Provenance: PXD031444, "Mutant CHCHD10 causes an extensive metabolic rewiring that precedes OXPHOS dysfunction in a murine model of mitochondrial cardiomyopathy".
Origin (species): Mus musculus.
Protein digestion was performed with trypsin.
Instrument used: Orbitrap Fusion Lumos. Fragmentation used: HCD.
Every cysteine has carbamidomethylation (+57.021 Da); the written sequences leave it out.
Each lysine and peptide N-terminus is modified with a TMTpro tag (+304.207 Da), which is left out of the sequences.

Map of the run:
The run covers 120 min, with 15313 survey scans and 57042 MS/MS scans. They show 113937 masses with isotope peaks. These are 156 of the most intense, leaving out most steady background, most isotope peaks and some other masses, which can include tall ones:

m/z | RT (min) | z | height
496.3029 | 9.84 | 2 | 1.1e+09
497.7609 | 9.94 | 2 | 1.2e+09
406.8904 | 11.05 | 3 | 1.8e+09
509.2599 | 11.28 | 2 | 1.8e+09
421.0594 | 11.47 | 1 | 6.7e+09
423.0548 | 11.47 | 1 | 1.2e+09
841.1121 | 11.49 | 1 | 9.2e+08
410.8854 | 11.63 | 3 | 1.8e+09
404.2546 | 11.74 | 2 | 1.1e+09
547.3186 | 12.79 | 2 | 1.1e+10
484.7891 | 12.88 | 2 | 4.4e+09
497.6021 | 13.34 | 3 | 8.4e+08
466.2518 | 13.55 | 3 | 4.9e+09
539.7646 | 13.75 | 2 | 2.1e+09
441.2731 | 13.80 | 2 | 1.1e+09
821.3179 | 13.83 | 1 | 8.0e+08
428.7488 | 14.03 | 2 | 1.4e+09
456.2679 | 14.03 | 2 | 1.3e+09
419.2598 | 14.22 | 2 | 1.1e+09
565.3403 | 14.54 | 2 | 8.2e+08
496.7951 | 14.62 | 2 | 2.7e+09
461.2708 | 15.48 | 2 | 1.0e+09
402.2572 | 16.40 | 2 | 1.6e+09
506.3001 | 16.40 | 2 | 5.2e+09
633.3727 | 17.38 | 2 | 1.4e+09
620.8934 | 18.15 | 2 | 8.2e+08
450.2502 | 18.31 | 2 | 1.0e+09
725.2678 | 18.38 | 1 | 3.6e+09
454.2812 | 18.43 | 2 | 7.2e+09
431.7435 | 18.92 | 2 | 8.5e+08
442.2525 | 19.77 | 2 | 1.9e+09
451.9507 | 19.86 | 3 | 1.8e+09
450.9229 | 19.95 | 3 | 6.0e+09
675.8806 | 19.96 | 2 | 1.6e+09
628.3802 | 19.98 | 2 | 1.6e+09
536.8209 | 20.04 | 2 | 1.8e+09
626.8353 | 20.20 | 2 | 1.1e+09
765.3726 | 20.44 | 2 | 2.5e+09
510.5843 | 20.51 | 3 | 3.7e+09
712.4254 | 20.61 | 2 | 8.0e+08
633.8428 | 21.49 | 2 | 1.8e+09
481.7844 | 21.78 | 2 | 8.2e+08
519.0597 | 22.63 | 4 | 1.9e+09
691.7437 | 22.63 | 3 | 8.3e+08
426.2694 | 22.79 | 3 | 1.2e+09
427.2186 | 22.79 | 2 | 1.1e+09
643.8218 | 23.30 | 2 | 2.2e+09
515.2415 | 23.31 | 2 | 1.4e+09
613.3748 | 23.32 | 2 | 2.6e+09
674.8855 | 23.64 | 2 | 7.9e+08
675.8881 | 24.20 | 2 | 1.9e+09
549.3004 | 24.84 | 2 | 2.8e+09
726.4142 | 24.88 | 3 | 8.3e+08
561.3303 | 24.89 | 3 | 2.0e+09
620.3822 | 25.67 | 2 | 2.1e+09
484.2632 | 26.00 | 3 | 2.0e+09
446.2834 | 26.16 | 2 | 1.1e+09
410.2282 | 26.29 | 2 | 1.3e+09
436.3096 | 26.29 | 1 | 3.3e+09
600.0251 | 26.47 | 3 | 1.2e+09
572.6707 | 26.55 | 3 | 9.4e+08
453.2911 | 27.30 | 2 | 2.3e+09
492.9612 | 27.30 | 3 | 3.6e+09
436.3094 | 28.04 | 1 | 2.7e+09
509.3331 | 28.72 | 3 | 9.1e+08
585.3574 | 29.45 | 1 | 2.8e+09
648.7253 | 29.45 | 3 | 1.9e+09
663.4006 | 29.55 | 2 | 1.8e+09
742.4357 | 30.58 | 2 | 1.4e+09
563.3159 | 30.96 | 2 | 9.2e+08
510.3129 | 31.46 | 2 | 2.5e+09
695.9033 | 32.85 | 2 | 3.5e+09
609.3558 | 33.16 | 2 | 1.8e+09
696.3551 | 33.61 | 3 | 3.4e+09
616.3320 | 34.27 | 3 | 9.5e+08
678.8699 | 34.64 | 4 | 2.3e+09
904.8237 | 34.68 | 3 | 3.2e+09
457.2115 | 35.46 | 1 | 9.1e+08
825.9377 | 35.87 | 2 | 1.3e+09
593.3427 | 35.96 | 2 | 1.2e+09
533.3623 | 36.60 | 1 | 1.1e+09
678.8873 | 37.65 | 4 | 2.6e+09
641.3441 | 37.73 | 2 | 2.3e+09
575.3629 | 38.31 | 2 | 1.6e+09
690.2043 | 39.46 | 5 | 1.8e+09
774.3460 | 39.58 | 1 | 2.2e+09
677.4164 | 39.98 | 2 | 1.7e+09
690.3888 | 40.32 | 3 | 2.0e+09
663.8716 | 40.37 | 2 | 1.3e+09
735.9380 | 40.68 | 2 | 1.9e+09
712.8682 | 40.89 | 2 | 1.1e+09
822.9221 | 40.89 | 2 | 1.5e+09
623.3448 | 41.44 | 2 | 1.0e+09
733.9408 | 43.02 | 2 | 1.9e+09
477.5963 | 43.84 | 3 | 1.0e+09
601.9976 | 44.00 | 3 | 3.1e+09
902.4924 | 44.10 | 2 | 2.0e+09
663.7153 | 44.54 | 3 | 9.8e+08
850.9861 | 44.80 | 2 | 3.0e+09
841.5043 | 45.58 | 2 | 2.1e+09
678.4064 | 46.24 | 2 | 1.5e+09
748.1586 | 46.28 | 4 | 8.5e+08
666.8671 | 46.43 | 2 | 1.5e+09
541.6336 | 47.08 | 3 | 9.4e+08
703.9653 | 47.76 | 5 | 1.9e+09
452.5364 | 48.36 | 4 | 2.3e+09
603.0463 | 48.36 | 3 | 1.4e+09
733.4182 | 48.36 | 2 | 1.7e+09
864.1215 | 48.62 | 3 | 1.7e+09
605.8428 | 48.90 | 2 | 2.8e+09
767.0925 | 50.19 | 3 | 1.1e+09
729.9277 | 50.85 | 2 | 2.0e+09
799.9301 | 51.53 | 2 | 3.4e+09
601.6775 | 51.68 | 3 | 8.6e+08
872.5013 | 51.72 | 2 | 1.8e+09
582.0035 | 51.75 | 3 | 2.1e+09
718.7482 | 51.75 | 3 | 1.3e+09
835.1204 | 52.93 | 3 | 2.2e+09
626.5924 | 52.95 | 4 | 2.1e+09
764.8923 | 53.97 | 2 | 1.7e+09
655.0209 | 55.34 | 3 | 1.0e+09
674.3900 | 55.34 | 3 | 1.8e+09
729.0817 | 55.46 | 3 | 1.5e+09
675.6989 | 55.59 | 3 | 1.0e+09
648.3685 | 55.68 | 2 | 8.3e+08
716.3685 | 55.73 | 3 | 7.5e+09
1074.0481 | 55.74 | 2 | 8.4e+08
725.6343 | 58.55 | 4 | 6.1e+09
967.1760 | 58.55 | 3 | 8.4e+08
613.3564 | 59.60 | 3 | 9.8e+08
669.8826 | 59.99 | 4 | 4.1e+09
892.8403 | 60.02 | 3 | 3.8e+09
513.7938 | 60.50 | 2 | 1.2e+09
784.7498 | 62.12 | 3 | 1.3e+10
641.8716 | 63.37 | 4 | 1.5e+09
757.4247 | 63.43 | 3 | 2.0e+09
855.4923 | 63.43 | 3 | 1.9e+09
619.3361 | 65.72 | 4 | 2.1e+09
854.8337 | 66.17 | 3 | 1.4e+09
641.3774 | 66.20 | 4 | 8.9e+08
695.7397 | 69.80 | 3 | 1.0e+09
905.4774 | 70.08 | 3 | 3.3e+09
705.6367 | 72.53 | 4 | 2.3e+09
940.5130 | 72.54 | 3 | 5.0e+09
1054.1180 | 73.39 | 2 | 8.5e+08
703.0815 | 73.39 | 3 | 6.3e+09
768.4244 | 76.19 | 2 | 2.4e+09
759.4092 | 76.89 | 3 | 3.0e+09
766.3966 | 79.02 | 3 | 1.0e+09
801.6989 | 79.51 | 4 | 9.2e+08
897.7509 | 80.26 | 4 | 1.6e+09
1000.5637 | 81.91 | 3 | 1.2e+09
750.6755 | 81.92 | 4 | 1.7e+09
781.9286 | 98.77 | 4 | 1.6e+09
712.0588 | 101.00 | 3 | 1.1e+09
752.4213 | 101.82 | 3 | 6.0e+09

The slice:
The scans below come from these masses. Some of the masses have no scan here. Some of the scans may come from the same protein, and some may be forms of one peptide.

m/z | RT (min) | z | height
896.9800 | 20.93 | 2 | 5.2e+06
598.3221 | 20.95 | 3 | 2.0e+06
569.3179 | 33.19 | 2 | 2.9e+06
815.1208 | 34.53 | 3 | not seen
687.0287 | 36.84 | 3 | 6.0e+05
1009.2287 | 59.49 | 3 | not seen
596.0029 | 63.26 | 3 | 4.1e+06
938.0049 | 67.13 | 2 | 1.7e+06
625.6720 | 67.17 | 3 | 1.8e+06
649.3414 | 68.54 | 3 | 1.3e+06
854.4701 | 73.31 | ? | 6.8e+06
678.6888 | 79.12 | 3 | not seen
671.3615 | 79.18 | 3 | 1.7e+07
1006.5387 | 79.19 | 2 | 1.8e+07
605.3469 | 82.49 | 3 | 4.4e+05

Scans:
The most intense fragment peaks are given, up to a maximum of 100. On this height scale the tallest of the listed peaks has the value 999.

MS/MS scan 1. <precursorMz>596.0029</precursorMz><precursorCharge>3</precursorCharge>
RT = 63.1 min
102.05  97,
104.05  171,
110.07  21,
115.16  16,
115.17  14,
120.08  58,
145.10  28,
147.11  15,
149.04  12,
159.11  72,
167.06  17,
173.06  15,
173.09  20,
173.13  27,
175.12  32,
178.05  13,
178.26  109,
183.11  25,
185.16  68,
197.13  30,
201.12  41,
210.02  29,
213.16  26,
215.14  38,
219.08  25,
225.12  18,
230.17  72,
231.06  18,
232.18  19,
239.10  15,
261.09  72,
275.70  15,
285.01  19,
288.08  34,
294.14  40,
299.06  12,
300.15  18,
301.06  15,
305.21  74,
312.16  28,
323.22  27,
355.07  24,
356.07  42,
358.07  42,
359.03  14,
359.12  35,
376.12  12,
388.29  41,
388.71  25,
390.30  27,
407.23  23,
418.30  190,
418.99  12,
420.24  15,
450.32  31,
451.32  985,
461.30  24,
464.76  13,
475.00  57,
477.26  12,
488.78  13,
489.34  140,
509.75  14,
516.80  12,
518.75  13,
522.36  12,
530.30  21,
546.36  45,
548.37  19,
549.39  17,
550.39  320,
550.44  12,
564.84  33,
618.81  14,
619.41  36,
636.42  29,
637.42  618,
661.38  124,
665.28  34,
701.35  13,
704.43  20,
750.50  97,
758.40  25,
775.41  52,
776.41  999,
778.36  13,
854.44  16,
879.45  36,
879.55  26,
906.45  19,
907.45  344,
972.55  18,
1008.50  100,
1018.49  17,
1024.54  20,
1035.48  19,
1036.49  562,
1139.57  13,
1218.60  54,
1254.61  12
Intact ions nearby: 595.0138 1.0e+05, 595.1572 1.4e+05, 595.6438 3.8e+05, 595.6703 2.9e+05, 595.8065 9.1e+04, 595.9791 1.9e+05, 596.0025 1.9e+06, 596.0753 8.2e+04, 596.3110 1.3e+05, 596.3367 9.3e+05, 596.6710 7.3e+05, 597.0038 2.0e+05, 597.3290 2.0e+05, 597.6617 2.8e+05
Interpretation: LAGDDMEISVK, 0.99
Protein: Calpain-1 catalytic subunit (Capn1, O35350)
Fragment annotation:
| m/z | ion |
|---|---|
| 102.05 | imm E |
| 104.05 | imm M |
| 173.06 | int(GD) |
| 173.13 | int(IS-28) |
| 183.11 | int(IS-18) |
| 201.12 | int(IS) |
| 231.06 | int(DD) |
| 261.09 | int(ME) |
| 275.70 | y2(2+) |
| 288.08 | int(GDD) |
| 305.21 | tag ion |
| 359.12 | int(AGDD) |
| 376.12 | int(DME) |
| 390.30 | a1 |
| 418.30 | b1 |
| 451.32 | y1 |
| 489.34 | b2 |
| 546.36 | b3 |
| 550.39 | y2 |
| 619.41 | y3-18 |
| 637.42 | y3 |
| 661.38 | b4 |
| 750.50 | y4 |
| 758.40 | b5-18 |
| 776.41 | b5 |
| 879.45 | a6 |
| 879.55 | y5 |
| 907.45 | b6 |
| 1008.50 | a7 |
| 1018.49 | b7-18 |
| 1036.49 | b7 |
| 1218.60 | b9-18 |

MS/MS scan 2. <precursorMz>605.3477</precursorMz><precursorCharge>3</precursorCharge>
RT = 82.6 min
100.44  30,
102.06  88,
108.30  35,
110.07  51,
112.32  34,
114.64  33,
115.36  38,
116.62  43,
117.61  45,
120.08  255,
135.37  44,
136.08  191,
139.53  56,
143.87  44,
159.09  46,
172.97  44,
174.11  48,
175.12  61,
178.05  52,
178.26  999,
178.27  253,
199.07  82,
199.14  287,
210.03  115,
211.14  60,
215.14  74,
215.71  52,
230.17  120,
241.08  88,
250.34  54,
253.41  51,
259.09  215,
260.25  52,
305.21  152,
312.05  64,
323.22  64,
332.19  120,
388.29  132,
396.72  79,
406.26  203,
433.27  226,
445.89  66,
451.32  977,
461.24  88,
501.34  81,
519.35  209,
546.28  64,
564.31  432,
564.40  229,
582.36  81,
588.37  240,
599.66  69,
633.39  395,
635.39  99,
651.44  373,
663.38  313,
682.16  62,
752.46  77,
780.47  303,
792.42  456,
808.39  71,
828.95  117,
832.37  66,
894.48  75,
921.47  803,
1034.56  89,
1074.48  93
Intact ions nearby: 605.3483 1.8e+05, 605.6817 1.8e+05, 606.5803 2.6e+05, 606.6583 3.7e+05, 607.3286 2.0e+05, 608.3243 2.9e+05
Interpretation: QMVEEIESLK, 0.99
Protein: Myocardial zonula adherens protein (Myzap, Q3UIJ9)
Fragment annotation:
| m/z | ion |
|---|---|
| 102.06 | imm E |
| 241.08 | int(EE-18) |
| 259.09 | int(EE) |
| 305.21 | tag ion |
| 433.27 | b1 |
| 451.32 | y1 |
| 564.31 | b2 |
| 564.40 | y2 |
| 635.39 | a3 |
| 651.44 | y3 |
| 663.38 | b3 |
| 792.42 | b4 |
| 921.47 | b5 |
| 1034.56 | b6 |

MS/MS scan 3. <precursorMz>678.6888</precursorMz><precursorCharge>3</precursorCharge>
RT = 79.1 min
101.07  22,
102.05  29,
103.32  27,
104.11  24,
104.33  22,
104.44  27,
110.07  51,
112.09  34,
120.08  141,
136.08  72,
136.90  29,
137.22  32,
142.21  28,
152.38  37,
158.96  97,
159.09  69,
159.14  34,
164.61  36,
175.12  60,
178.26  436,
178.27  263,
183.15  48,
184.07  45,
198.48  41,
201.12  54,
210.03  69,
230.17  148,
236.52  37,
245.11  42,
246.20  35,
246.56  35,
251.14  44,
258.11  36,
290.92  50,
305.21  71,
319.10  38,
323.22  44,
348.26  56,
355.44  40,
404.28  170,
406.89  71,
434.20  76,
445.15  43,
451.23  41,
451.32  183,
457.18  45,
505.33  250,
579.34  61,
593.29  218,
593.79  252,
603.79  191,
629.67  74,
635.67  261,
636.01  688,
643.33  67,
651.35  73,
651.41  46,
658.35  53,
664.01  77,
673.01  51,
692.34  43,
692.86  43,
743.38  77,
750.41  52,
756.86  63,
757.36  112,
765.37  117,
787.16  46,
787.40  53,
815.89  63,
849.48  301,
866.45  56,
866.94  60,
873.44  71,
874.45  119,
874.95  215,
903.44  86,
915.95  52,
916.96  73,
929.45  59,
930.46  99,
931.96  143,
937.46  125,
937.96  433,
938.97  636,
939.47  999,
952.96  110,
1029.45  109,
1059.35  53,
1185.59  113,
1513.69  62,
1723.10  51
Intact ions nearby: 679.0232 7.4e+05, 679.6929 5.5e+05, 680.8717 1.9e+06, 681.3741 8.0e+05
Interpretation: VTPPEGYDVVTVFRE + a sodium ion in place of a proton (+21.982 Da) (site open), 0.90
Protein: PDZ and LIM domain protein 1 (Pdlim1, O70400)
Fragment annotation:
| m/z | ion |
|---|---|
| 102.05 | imm E |
| 112.09 | imm R-17 |
| 120.08 | imm F |
| 136.08 | imm Y |
| 305.21 | tag ion |
| 404.28 | b1 |
| 434.20 | y3-17 |
| 451.23 | y3 |
| 505.33 | b2 |
| 603.79 | y10(2+) |
| 651.35 | y5 |
| 673.01 | precursor-17(3+) |
| 750.41 | y6 |
| 756.86 | y13-17(2+) |
| 757.36 | y13-17(2+) iso1 |
| 765.37 | y13(2+) |
| 815.89 | y14(2+) |
| 849.48 | y7 |

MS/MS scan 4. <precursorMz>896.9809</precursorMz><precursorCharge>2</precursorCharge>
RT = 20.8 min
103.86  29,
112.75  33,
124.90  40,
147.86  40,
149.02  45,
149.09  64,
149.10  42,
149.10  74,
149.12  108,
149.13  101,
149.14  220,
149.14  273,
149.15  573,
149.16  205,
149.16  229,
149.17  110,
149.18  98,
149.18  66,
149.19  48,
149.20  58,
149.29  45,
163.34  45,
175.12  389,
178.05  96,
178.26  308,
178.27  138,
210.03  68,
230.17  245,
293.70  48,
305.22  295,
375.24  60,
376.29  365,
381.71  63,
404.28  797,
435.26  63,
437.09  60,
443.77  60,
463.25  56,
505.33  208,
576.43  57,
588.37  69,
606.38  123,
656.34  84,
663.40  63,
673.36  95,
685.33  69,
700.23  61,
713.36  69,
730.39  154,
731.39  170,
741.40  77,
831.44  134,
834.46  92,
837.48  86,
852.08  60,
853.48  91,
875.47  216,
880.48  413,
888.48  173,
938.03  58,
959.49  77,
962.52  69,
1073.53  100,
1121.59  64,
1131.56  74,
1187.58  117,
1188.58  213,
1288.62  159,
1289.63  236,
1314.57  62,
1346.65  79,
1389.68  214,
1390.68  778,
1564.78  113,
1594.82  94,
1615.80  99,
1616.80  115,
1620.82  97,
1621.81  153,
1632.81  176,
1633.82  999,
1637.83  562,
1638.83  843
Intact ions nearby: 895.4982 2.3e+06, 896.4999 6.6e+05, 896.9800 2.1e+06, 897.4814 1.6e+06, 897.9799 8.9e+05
Interpretation: VTTGGNQTGPNSSIR, 0.99
Protein: Mitochondrial antiviral-signaling protein (Mavs, Q8VCF0)
Fragment annotation:
| m/z | ion |
|---|---|
| 175.12 | y1 |
| 305.22 | tag ion |
| 375.24 | y3 |
| 376.29 | a1 |
| 404.28 | b1 |
| 505.33 | b2 |
| 588.37 | b3-18 |
| 606.38 | b3 |
| 656.34 | y6-17 |
| 663.40 | b4 |
| 673.36 | y6 |
| 713.36 | y7-17 |
| 730.39 | y7 |
| 831.44 | y8 |
| 834.46 | b6 |
| 959.49 | y9 |
| 962.52 | b7 |
| 1073.53 | y10 |
| 1187.58 | y12 |
| 1288.62 | y13 |
| 1289.63 | y13 iso1 |
| 1389.68 | y14 |

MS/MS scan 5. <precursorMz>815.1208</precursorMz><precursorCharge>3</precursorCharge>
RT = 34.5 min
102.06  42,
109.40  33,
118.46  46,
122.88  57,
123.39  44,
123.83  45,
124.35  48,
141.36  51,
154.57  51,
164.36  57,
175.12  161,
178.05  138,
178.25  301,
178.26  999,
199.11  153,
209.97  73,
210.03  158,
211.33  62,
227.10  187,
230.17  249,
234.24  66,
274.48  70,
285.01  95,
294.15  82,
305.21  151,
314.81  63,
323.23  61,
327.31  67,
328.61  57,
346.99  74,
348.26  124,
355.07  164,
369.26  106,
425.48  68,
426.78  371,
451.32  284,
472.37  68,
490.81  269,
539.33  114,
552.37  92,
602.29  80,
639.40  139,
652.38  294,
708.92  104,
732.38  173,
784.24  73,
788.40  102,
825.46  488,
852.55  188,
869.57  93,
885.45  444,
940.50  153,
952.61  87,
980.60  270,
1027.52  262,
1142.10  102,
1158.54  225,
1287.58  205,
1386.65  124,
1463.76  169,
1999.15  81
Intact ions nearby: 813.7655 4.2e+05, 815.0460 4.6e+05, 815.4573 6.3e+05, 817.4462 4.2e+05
Interpretation: KDQPPELSN(deam)GESTK, 0.99
Protein: Myocardial zonula adherens protein (Myzap, Q3UIJ9)
Fragment annotation:
| m/z | ion |
|---|---|
| 102.06 | imm E |
| 305.21 | tag ion |
| 369.26 | b1(2+) |
| 426.78 | b2(2+) |
| 451.32 | y1 |
| 490.81 | b3(2+) |
| 539.33 | b4(2+) |
| 552.37 | y2 |
| 639.40 | y3 |
| 652.38 | b6(2+) |
| 708.92 | b7(2+) |
| 732.38 | y11(2+) |
| 825.46 | y5 |
| 852.55 | b2 |
| 940.50 | y6 |
| 952.61 | a3 |
| 980.60 | b3 |
| 1027.52 | y7 |
| 1463.76 | y11 |

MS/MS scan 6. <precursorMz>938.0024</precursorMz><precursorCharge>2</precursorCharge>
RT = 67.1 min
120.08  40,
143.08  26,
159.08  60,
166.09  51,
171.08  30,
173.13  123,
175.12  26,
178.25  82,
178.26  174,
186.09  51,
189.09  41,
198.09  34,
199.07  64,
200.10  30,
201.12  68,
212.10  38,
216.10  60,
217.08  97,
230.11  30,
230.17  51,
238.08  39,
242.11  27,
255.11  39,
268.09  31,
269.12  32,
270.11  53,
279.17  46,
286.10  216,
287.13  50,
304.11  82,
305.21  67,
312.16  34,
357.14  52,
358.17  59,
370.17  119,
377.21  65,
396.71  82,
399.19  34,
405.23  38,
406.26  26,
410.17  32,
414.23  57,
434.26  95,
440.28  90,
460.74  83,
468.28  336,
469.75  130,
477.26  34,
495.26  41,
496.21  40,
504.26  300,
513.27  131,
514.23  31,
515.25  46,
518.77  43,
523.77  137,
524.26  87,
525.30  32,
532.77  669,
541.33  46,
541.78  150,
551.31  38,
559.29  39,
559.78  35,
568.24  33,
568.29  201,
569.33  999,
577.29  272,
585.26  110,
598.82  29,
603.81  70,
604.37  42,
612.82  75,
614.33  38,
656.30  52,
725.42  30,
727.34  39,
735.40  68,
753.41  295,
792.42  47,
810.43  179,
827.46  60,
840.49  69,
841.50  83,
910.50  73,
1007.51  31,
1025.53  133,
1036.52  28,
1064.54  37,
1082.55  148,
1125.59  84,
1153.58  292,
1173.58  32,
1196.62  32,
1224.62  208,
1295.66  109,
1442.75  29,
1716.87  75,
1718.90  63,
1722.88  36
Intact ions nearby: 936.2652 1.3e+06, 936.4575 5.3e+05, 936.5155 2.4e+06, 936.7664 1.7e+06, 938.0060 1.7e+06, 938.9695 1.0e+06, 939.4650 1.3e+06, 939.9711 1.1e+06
Interpretation: EIGVGCDLLPSPTGR, 0.90
Protein: Myocardial zonula adherens protein (Myzap, Q3UIJ9)
Fragment annotation:
| m/z | ion |
|---|---|
| 175.12 | y1 |
| 305.21 | tag ion |
| 406.26 | a1 |
| 434.26 | b1 |
| 469.75 | y9-17(2+) |
| 604.37 | b3 |
| 614.33 | y6 |
| 840.49 | y8 |

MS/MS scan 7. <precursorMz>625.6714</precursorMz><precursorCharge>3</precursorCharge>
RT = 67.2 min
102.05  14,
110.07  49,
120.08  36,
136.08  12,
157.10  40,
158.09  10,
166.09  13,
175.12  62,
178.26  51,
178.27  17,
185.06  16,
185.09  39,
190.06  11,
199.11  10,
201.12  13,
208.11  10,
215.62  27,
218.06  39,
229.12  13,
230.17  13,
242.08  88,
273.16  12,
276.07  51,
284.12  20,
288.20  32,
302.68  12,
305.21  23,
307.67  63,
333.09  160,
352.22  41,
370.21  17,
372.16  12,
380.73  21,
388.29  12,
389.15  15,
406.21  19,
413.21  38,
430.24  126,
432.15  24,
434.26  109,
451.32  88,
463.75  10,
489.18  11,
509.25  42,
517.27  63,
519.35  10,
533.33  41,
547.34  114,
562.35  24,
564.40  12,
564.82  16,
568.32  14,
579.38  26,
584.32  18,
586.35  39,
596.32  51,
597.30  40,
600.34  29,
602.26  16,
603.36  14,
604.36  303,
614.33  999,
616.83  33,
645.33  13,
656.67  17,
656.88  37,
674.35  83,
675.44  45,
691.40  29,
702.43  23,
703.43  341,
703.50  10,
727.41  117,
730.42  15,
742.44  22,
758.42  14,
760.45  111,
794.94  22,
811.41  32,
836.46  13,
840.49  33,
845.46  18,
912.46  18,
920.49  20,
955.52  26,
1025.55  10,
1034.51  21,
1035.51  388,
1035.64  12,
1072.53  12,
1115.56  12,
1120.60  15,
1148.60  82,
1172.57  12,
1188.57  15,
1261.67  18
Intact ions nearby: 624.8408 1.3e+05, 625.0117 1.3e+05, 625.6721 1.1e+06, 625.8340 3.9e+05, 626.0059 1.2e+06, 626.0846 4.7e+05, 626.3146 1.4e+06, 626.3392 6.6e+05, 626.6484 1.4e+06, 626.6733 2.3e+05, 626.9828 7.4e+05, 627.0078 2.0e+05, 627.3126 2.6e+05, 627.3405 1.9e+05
Same neutral mass as scan 6, in a different charge state and at about the same time. Shared peaks include that scan's b1, b3, y1, y6 and y8.
Interpretation: EIGVGCDLLPSPTGR, 0.99
Protein: Myocardial zonula adherens protein (Myzap, Q3UIJ9)
Fragment annotation:
| m/z | ion |
|---|---|
| 102.05 | imm E |
| 157.10 | int(GV) |
| 158.09 | y1-17 |
| 175.12 | y1 |
| 185.09 | int(PS) |
| 190.06 | int(GC-28) |
| 199.11 | int(PT) |
| 201.12 | int(DL-28) |
| 215.62 | y4(2+) |
| 218.06 | int(GC) |
| 229.12 | int(DL) |
| 276.07 | int(CD) |
| 305.21 | tag ion |
| 307.67 | y6(2+) |
| 333.09 | int(GCD) |
| 389.15 | int(CDL) |
| 413.21 | y4-17 |
| 430.24 | y4 |
| 432.15 | int(VGCD) |
| 434.26 | b1 |
| 517.27 | y5 |
| 519.35 | a2 |
| 547.34 | b2 |
| 586.35 | b3-18 |
| 596.32 | y6-18 |
| 597.30 | y6-17 |
| 604.36 | b3 |
| 614.33 | y6 |
| 675.44 | a4 |
| 703.43 | b4 |
| 727.41 | y7 |
| 742.44 | b5-18 |
| 760.45 | b5 |
| 840.49 | y8 |
| 920.49 | b6 |
| 955.52 | y9 |
| 1035.51 | b7 |
| 1115.56 | y10 |
| 1120.60 | a8 |
| 1148.60 | b8 |
| 1172.57 | y11 |
| 1261.67 | b9 |

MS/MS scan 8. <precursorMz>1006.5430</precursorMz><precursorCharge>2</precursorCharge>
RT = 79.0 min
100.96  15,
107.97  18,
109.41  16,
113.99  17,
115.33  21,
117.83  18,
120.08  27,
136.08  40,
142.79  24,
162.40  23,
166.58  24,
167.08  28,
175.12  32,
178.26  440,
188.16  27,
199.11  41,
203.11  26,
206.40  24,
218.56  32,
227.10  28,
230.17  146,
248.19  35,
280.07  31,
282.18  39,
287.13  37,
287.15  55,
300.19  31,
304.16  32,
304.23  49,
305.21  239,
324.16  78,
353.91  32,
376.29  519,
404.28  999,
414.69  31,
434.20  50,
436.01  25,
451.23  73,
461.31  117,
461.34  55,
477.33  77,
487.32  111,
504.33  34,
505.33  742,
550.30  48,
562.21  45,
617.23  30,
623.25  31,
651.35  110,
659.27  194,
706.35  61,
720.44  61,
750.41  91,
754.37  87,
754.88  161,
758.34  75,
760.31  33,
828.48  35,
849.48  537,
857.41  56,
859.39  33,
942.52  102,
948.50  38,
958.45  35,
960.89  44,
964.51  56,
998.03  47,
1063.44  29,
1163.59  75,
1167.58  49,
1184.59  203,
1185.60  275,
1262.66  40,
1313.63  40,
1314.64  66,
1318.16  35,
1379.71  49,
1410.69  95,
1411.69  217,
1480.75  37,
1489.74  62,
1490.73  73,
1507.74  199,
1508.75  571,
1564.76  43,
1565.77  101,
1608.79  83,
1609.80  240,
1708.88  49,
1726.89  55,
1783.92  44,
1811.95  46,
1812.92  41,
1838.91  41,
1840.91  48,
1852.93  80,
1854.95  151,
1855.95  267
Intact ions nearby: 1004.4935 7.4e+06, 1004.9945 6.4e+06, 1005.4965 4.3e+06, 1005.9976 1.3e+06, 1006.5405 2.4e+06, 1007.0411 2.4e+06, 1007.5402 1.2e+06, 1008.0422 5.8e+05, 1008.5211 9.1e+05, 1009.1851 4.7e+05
Relative to scan 3, this peptide measures about 21.97 Da lighter. Shared peaks include scan 3's b1, b2, y3, y5, y6 and y7. Shifted by that mass, divided by the ion's charge: scan 3's y13(2+) to 754.37.
Interpretation: VTPPEGYDVVTVFRE, 0.99
Protein: PDZ and LIM domain protein 1 (Pdlim1, O70400)
Fragment annotation:
| m/z | ion |
|---|---|
| 120.08 | imm F |
| 136.08 | imm Y |
| 199.11 | int(TP) |
| 227.10 | int(PE) |
| 282.18 | int(VVT-18) |
| 287.13 | y2-17 |
| 300.19 | int(VVT) |
| 304.16 | y2 |
| 305.21 | tag ion |
| 324.16 | int(PPE) |
| 376.29 | a1 |
| 404.28 | b1 |
| 434.20 | y3-17 |
| 451.23 | y3 |
| 477.33 | a2 |
| 487.32 | b2-18 |
| 505.33 | b2 |
| 550.30 | y4 |
| 562.21 | int(PEGYD) |
| 651.35 | y5 |
| 659.27 | int(PPEGYD) |
| 750.41 | y6 |
| 754.37 | y13(2+) |
| 828.48 | b5 |
| 849.48 | y7 |
| 964.51 | y8 |
| 998.03 | precursor-17(2+) |
| 1163.59 | b8 |
| 1167.58 | y10-17 |
| 1184.59 | y10 |
| 1185.60 | y10 iso1 |
| 1262.66 | b9 |
| 1313.63 | y11 |
| 1410.69 | y12 |
| 1489.74 | y13-18 |
| 1490.73 | y13-17 |
| 1507.74 | y13 |
| 1608.79 | y14 |

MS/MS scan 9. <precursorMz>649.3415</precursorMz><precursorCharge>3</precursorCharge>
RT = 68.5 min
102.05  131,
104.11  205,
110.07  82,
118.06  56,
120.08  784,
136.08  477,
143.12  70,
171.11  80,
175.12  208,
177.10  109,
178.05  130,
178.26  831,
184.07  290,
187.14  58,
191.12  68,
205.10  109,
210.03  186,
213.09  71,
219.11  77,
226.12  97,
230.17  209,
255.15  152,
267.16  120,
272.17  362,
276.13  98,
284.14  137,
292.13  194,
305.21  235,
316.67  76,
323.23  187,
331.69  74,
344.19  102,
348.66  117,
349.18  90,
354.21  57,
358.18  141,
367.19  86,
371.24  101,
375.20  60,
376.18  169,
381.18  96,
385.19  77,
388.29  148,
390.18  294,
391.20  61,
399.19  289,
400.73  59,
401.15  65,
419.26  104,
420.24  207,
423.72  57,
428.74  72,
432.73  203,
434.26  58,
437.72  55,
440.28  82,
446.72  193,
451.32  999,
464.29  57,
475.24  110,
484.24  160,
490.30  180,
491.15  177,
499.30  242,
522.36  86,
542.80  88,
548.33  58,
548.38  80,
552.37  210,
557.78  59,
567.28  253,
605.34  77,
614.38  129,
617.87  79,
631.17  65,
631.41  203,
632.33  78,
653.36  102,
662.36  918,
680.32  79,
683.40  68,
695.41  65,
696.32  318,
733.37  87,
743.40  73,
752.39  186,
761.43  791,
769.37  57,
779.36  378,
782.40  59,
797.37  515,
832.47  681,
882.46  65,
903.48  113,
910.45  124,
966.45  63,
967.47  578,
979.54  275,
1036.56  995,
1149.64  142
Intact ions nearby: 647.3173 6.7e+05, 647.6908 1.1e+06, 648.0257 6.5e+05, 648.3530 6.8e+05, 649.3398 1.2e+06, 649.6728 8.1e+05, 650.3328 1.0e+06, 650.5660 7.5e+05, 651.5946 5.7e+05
Interpretation: DM(ox)ETIGFAVYQVPR, 0.99
Protein: Calpain-1 catalytic subunit (Capn1, O35350)
Fragment annotation:
| m/z | ion |
|---|---|
| 102.05 | imm E |
| 120.08 | imm F |
| 136.08 | imm Y |
| 143.12 | int(IG-28) |
| 171.11 | int(IG) |
| 175.12 | y1 |
| 177.10 | int(GF-28) |
| 191.12 | int(FA-28) |
| 205.10 | int(GF) |
| 219.11 | int(FA) |
| 255.15 | y2-17 |
| 272.17 | y2 |
| 276.13 | int(GFA) |
| 292.13 | int(YQ) |
| 305.21 | tag ion |
| 331.69 | y5(2+) |
| 354.21 | y3-17 |
| 371.24 | y3 |
| 375.20 | int(GFAV) |
| 391.20 | int(VYQ) |
| 420.24 | b1 |
| 499.30 | y4 |
| 567.28 | b2 |
| 662.36 | y5 |
| 696.32 | b3 |
| 733.37 | b4-64 |
| 761.43 | y6 |
| 769.37 | a4 |
| 779.36 | b4-18 |
| 797.37 | b4 |
| 832.47 | y7 |
| 882.46 | a5 |
| 903.48 | b6-64 |
| 910.45 | b5 |
| 967.47 | b6 |
| 979.54 | y8 |
| 1036.56 | y9 |
| 1149.64 | y10 |

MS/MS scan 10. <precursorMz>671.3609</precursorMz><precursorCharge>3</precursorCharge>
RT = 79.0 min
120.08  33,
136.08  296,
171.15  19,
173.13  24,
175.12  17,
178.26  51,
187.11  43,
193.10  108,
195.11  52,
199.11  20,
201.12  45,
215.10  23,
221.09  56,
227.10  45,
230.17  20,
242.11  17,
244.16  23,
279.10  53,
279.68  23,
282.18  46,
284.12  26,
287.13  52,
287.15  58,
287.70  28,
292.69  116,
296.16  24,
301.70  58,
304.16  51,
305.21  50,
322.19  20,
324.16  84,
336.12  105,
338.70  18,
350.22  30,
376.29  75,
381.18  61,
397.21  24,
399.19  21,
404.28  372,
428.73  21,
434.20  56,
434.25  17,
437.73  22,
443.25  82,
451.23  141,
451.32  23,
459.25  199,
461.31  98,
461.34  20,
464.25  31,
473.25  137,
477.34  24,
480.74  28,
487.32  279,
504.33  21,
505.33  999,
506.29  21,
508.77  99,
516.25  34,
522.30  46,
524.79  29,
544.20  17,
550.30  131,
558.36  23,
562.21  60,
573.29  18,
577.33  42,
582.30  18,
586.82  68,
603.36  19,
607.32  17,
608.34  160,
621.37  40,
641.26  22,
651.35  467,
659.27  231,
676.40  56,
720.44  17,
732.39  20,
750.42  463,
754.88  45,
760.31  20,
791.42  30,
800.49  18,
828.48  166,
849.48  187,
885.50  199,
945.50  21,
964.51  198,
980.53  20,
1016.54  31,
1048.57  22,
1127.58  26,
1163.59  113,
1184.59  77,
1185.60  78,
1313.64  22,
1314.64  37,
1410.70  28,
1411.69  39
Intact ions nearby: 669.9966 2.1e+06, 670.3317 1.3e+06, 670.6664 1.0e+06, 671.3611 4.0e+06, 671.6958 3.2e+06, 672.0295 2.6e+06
The same neutral mass as scan 8, in a different charge state and at about the same time. Recurring here: that scan's y4, y5, y6, y7, y8, y10, y11 and y12.
Interpretation: VTPPEGYDVVTVFRE, 0.99
Protein: PDZ and LIM domain protein 1 (Pdlim1, O70400)
Fragment annotation:
| m/z | ion |
|---|---|
| 120.08 | imm F |
| 136.08 | imm Y |
| 173.13 | int(VT-28) |
| 187.11 | int(DV-28) |
| 193.10 | int(GY-28) |
| 195.11 | int(PP) |
| 199.11 | int(TP) |
| 201.12 | int(VT) |
| 215.10 | int(DV) |
| 221.09 | int(GY) |
| 227.10 | int(PE) |
| 279.10 | int(YD) |
| 284.12 | int(PEG) |
| 287.13 | y2-17 |
| 296.16 | int(TPP) |
| 304.16 | y2 |
| 305.21 | tag ion |
| 324.16 | int(PPE) |
| 336.12 | int(GYD) |
| 376.29 | a1 |
| 381.18 | int(PPEG) |
| 404.28 | b1 |
| 434.20 | y3-17 |
| 451.23 | y3 |
| 477.34 | a2 |
| 487.32 | b2-18 |
| 505.33 | b2 |
| 550.30 | y4 |
| 562.21 | int(PEGYD) |
| 651.35 | y5 |
| 659.27 | int(PPEGYD) |
| 750.42 | y6 |
| 800.49 | a5 |
| 828.48 | b5 |
| 849.48 | y7 |
| 885.50 | b6 |
| 964.51 | y8 |
| 1048.57 | b7 |
| 1127.58 | y9 |
| 1163.59 | b8 |
| 1184.59 | y10 |
| 1185.60 | y10 iso1 |
| 1313.64 | y11 |
| 1410.70 | y12 |
| 1411.69 | y12 iso1 |

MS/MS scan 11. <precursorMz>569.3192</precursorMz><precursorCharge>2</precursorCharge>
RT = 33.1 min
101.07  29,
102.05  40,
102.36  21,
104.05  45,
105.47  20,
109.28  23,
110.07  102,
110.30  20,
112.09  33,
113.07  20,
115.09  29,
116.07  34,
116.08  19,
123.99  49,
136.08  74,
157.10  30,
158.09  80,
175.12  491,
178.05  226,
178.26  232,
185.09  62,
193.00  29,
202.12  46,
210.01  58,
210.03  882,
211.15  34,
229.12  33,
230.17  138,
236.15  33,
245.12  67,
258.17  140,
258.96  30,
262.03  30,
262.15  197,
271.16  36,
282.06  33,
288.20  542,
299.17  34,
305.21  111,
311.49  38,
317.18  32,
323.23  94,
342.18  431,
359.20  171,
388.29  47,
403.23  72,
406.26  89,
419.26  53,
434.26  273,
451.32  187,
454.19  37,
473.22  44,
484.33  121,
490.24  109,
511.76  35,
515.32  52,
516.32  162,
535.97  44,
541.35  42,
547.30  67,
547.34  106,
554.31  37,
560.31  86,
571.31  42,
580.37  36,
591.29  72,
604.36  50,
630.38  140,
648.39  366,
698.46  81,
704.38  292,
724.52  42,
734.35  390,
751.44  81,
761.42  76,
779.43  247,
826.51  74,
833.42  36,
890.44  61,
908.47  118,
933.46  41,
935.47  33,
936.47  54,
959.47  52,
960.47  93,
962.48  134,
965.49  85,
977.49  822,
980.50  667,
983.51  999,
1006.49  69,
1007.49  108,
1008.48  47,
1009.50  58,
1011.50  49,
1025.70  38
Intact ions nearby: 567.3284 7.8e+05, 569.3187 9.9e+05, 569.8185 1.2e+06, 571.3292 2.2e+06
Interpretation: EITMPSR, 0.99
Protein: Myocardial zonula adherens protein (Myzap, Q3UIJ9)
Fragment annotation:
| m/z | ion |
|---|---|
| 102.05 | imm E |
| 104.05 | imm M |
| 112.09 | imm R-17 |
| 158.09 | y1-17 |
| 175.12 | y1 |
| 245.12 | y2-17 |
| 262.15 | y2 |
| 305.21 | tag ion |
| 342.18 | y3-17 |
| 359.20 | y3 |
| 406.26 | a1 |
| 434.26 | b1 |
| 473.22 | y4-17 |
| 490.24 | y4 |
| 547.34 | b2 |
| 560.31 | precursor-18(2+) |
| 591.29 | y5 |
| 630.38 | b3-18 |
| 648.39 | b3 |
| 704.38 | y6 |
| 751.44 | a4 |
| 761.42 | b4-18 |
| 779.43 | b4 |

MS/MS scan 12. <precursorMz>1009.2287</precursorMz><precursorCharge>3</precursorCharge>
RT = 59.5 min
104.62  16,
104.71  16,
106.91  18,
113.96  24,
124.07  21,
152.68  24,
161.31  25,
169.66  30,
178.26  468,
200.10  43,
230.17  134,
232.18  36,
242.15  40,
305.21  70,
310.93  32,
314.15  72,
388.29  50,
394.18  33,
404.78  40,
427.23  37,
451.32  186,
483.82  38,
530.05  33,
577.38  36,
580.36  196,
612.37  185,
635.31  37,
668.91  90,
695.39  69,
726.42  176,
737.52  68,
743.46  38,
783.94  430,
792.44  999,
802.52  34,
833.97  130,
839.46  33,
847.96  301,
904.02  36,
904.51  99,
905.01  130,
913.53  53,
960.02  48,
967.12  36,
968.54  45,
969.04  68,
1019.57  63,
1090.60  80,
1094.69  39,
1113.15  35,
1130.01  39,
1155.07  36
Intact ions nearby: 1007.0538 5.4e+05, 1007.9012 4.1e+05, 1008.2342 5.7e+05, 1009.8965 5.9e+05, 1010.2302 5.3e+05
Interpretation: KAGTQELDDQIQANLPDEK, 0.99
Protein: Calpain-1 catalytic subunit (Capn1, O35350)
Fragment annotation:
| m/z | ion |
|---|---|
| 200.10 | int(QA) |
| 242.15 | int(QI) |
| 305.21 | tag ion |
| 314.15 | int(QAN) |
| 404.78 | b2(2+) |
| 427.23 | int(IQAN) |
| 451.32 | y1 |
| 483.82 | b4(2+) |
| 580.36 | y2 |
| 612.37 | b6(2+) |
| 668.91 | b7(2+) |
| 695.39 | y3 |
| 726.42 | b8(2+) |
| 737.52 | b1 |
| 783.94 | b9(2+) |
| 792.44 | y4 |
| 839.46 | b10-17(2+) |
| 847.96 | b10(2+) |
| 904.51 | b11(2+) |
| 905.01 | b11(2+) iso1 |
| 960.02 | b12-17(2+) |
| 968.54 | b12(2+) |
| 969.04 | b12(2+) iso1 |
| 1019.57 | y6 |
| 1090.60 | y7 |
| 1094.69 | b5 |

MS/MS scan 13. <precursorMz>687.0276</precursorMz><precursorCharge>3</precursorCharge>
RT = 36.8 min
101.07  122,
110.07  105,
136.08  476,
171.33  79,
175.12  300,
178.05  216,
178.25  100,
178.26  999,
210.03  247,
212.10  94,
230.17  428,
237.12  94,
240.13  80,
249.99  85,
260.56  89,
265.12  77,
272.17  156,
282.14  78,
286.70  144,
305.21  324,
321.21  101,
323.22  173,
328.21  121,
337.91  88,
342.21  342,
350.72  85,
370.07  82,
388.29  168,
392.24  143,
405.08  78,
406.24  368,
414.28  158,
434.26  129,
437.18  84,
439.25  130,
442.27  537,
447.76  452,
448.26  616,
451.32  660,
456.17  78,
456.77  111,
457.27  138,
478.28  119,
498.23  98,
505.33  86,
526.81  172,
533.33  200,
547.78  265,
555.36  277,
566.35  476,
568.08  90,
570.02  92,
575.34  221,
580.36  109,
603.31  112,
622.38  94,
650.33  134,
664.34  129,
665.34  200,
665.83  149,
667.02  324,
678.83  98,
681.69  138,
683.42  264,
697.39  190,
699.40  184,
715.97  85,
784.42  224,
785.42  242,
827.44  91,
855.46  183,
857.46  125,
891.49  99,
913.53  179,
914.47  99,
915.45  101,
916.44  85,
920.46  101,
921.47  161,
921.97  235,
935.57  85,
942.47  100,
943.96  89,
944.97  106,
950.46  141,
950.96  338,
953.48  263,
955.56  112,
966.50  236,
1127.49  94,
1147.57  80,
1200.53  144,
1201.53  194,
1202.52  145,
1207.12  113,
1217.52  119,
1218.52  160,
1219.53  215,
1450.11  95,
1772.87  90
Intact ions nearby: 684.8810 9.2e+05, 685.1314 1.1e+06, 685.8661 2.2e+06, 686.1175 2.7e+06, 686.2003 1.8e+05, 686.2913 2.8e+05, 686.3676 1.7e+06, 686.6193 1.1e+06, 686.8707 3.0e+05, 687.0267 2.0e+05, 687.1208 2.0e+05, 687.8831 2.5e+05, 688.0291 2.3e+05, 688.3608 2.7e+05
Interpretation: HLQQTYEASMDK, 0.90
Protein: Myocardial zonula adherens protein (Myzap, Q3UIJ9)
Fragment annotation:
| m/z | ion |
|---|---|
| 101.07 | imm Q |
| 110.07 | imm H |
| 136.08 | imm Y |
| 305.21 | tag ion |
| 342.21 | b3(2+) |
| 406.24 | b4(2+) |
| 414.28 | a1 |
| 442.27 | b1 |
| 447.76 | b5-18(2+) |
| 451.32 | y1 |
| 456.77 | b5(2+) |
| 555.36 | b2 |
| 566.35 | y2 |
| 683.42 | b3 |
| 697.39 | y3 |
| 784.42 | y4 |
| 855.46 | y5 |
| 1147.57 | y7 |

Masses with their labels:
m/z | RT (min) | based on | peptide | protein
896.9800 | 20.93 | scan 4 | VTTGGNQTGPNSSIR | Mavs
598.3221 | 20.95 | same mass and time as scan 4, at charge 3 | VTTGGNQTGPNSSIR | Mavs
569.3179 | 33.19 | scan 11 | EITMPSR | Myzap
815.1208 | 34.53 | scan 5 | KDQPPELSN(deam)GESTK | Myzap
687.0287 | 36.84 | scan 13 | HLQQTYEASMDK | Myzap
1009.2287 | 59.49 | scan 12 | KAGTQELDDQIQANLPDEK | Capn1
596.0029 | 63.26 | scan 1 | LAGDDMEISVK | Capn1
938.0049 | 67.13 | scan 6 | EIGVGCDLLPSPTGR | Myzap
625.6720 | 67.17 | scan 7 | EIGVGCDLLPSPTGR | Myzap
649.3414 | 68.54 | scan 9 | DM(ox)ETIGFAVYQVPR | Capn1
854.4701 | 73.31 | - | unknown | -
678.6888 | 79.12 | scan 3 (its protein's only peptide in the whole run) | VTPPEGYDVVTVFRE with a sodium ion in place of a proton (+21.982 Da); the site is not settled | Pdlim1 (rests on one peptide)
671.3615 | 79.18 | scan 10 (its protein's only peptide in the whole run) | VTPPEGYDVVTVFRE | Pdlim1 (rests on one peptide)
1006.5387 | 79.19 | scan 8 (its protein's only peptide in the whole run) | VTPPEGYDVVTVFRE | Pdlim1 (rests on one peptide)
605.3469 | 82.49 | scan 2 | QMVEEIESLK | Myzap

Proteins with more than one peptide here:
- Scans 1, 9 and 12: 3 peptides of Calpain-1 catalytic subunit (Capn1, O35350). These scans cover residues 437-450, 517-535 and 553-563 of its 713 residues.
- Scans 2, 5, 6, 7, 11 and 13: 5 peptides of Myocardial zonula adherens protein (Myzap, Q3UIJ9). These scans cover residues 52-65, 194-205, 369-378, 425-439 and 442-448 of its 466 residues.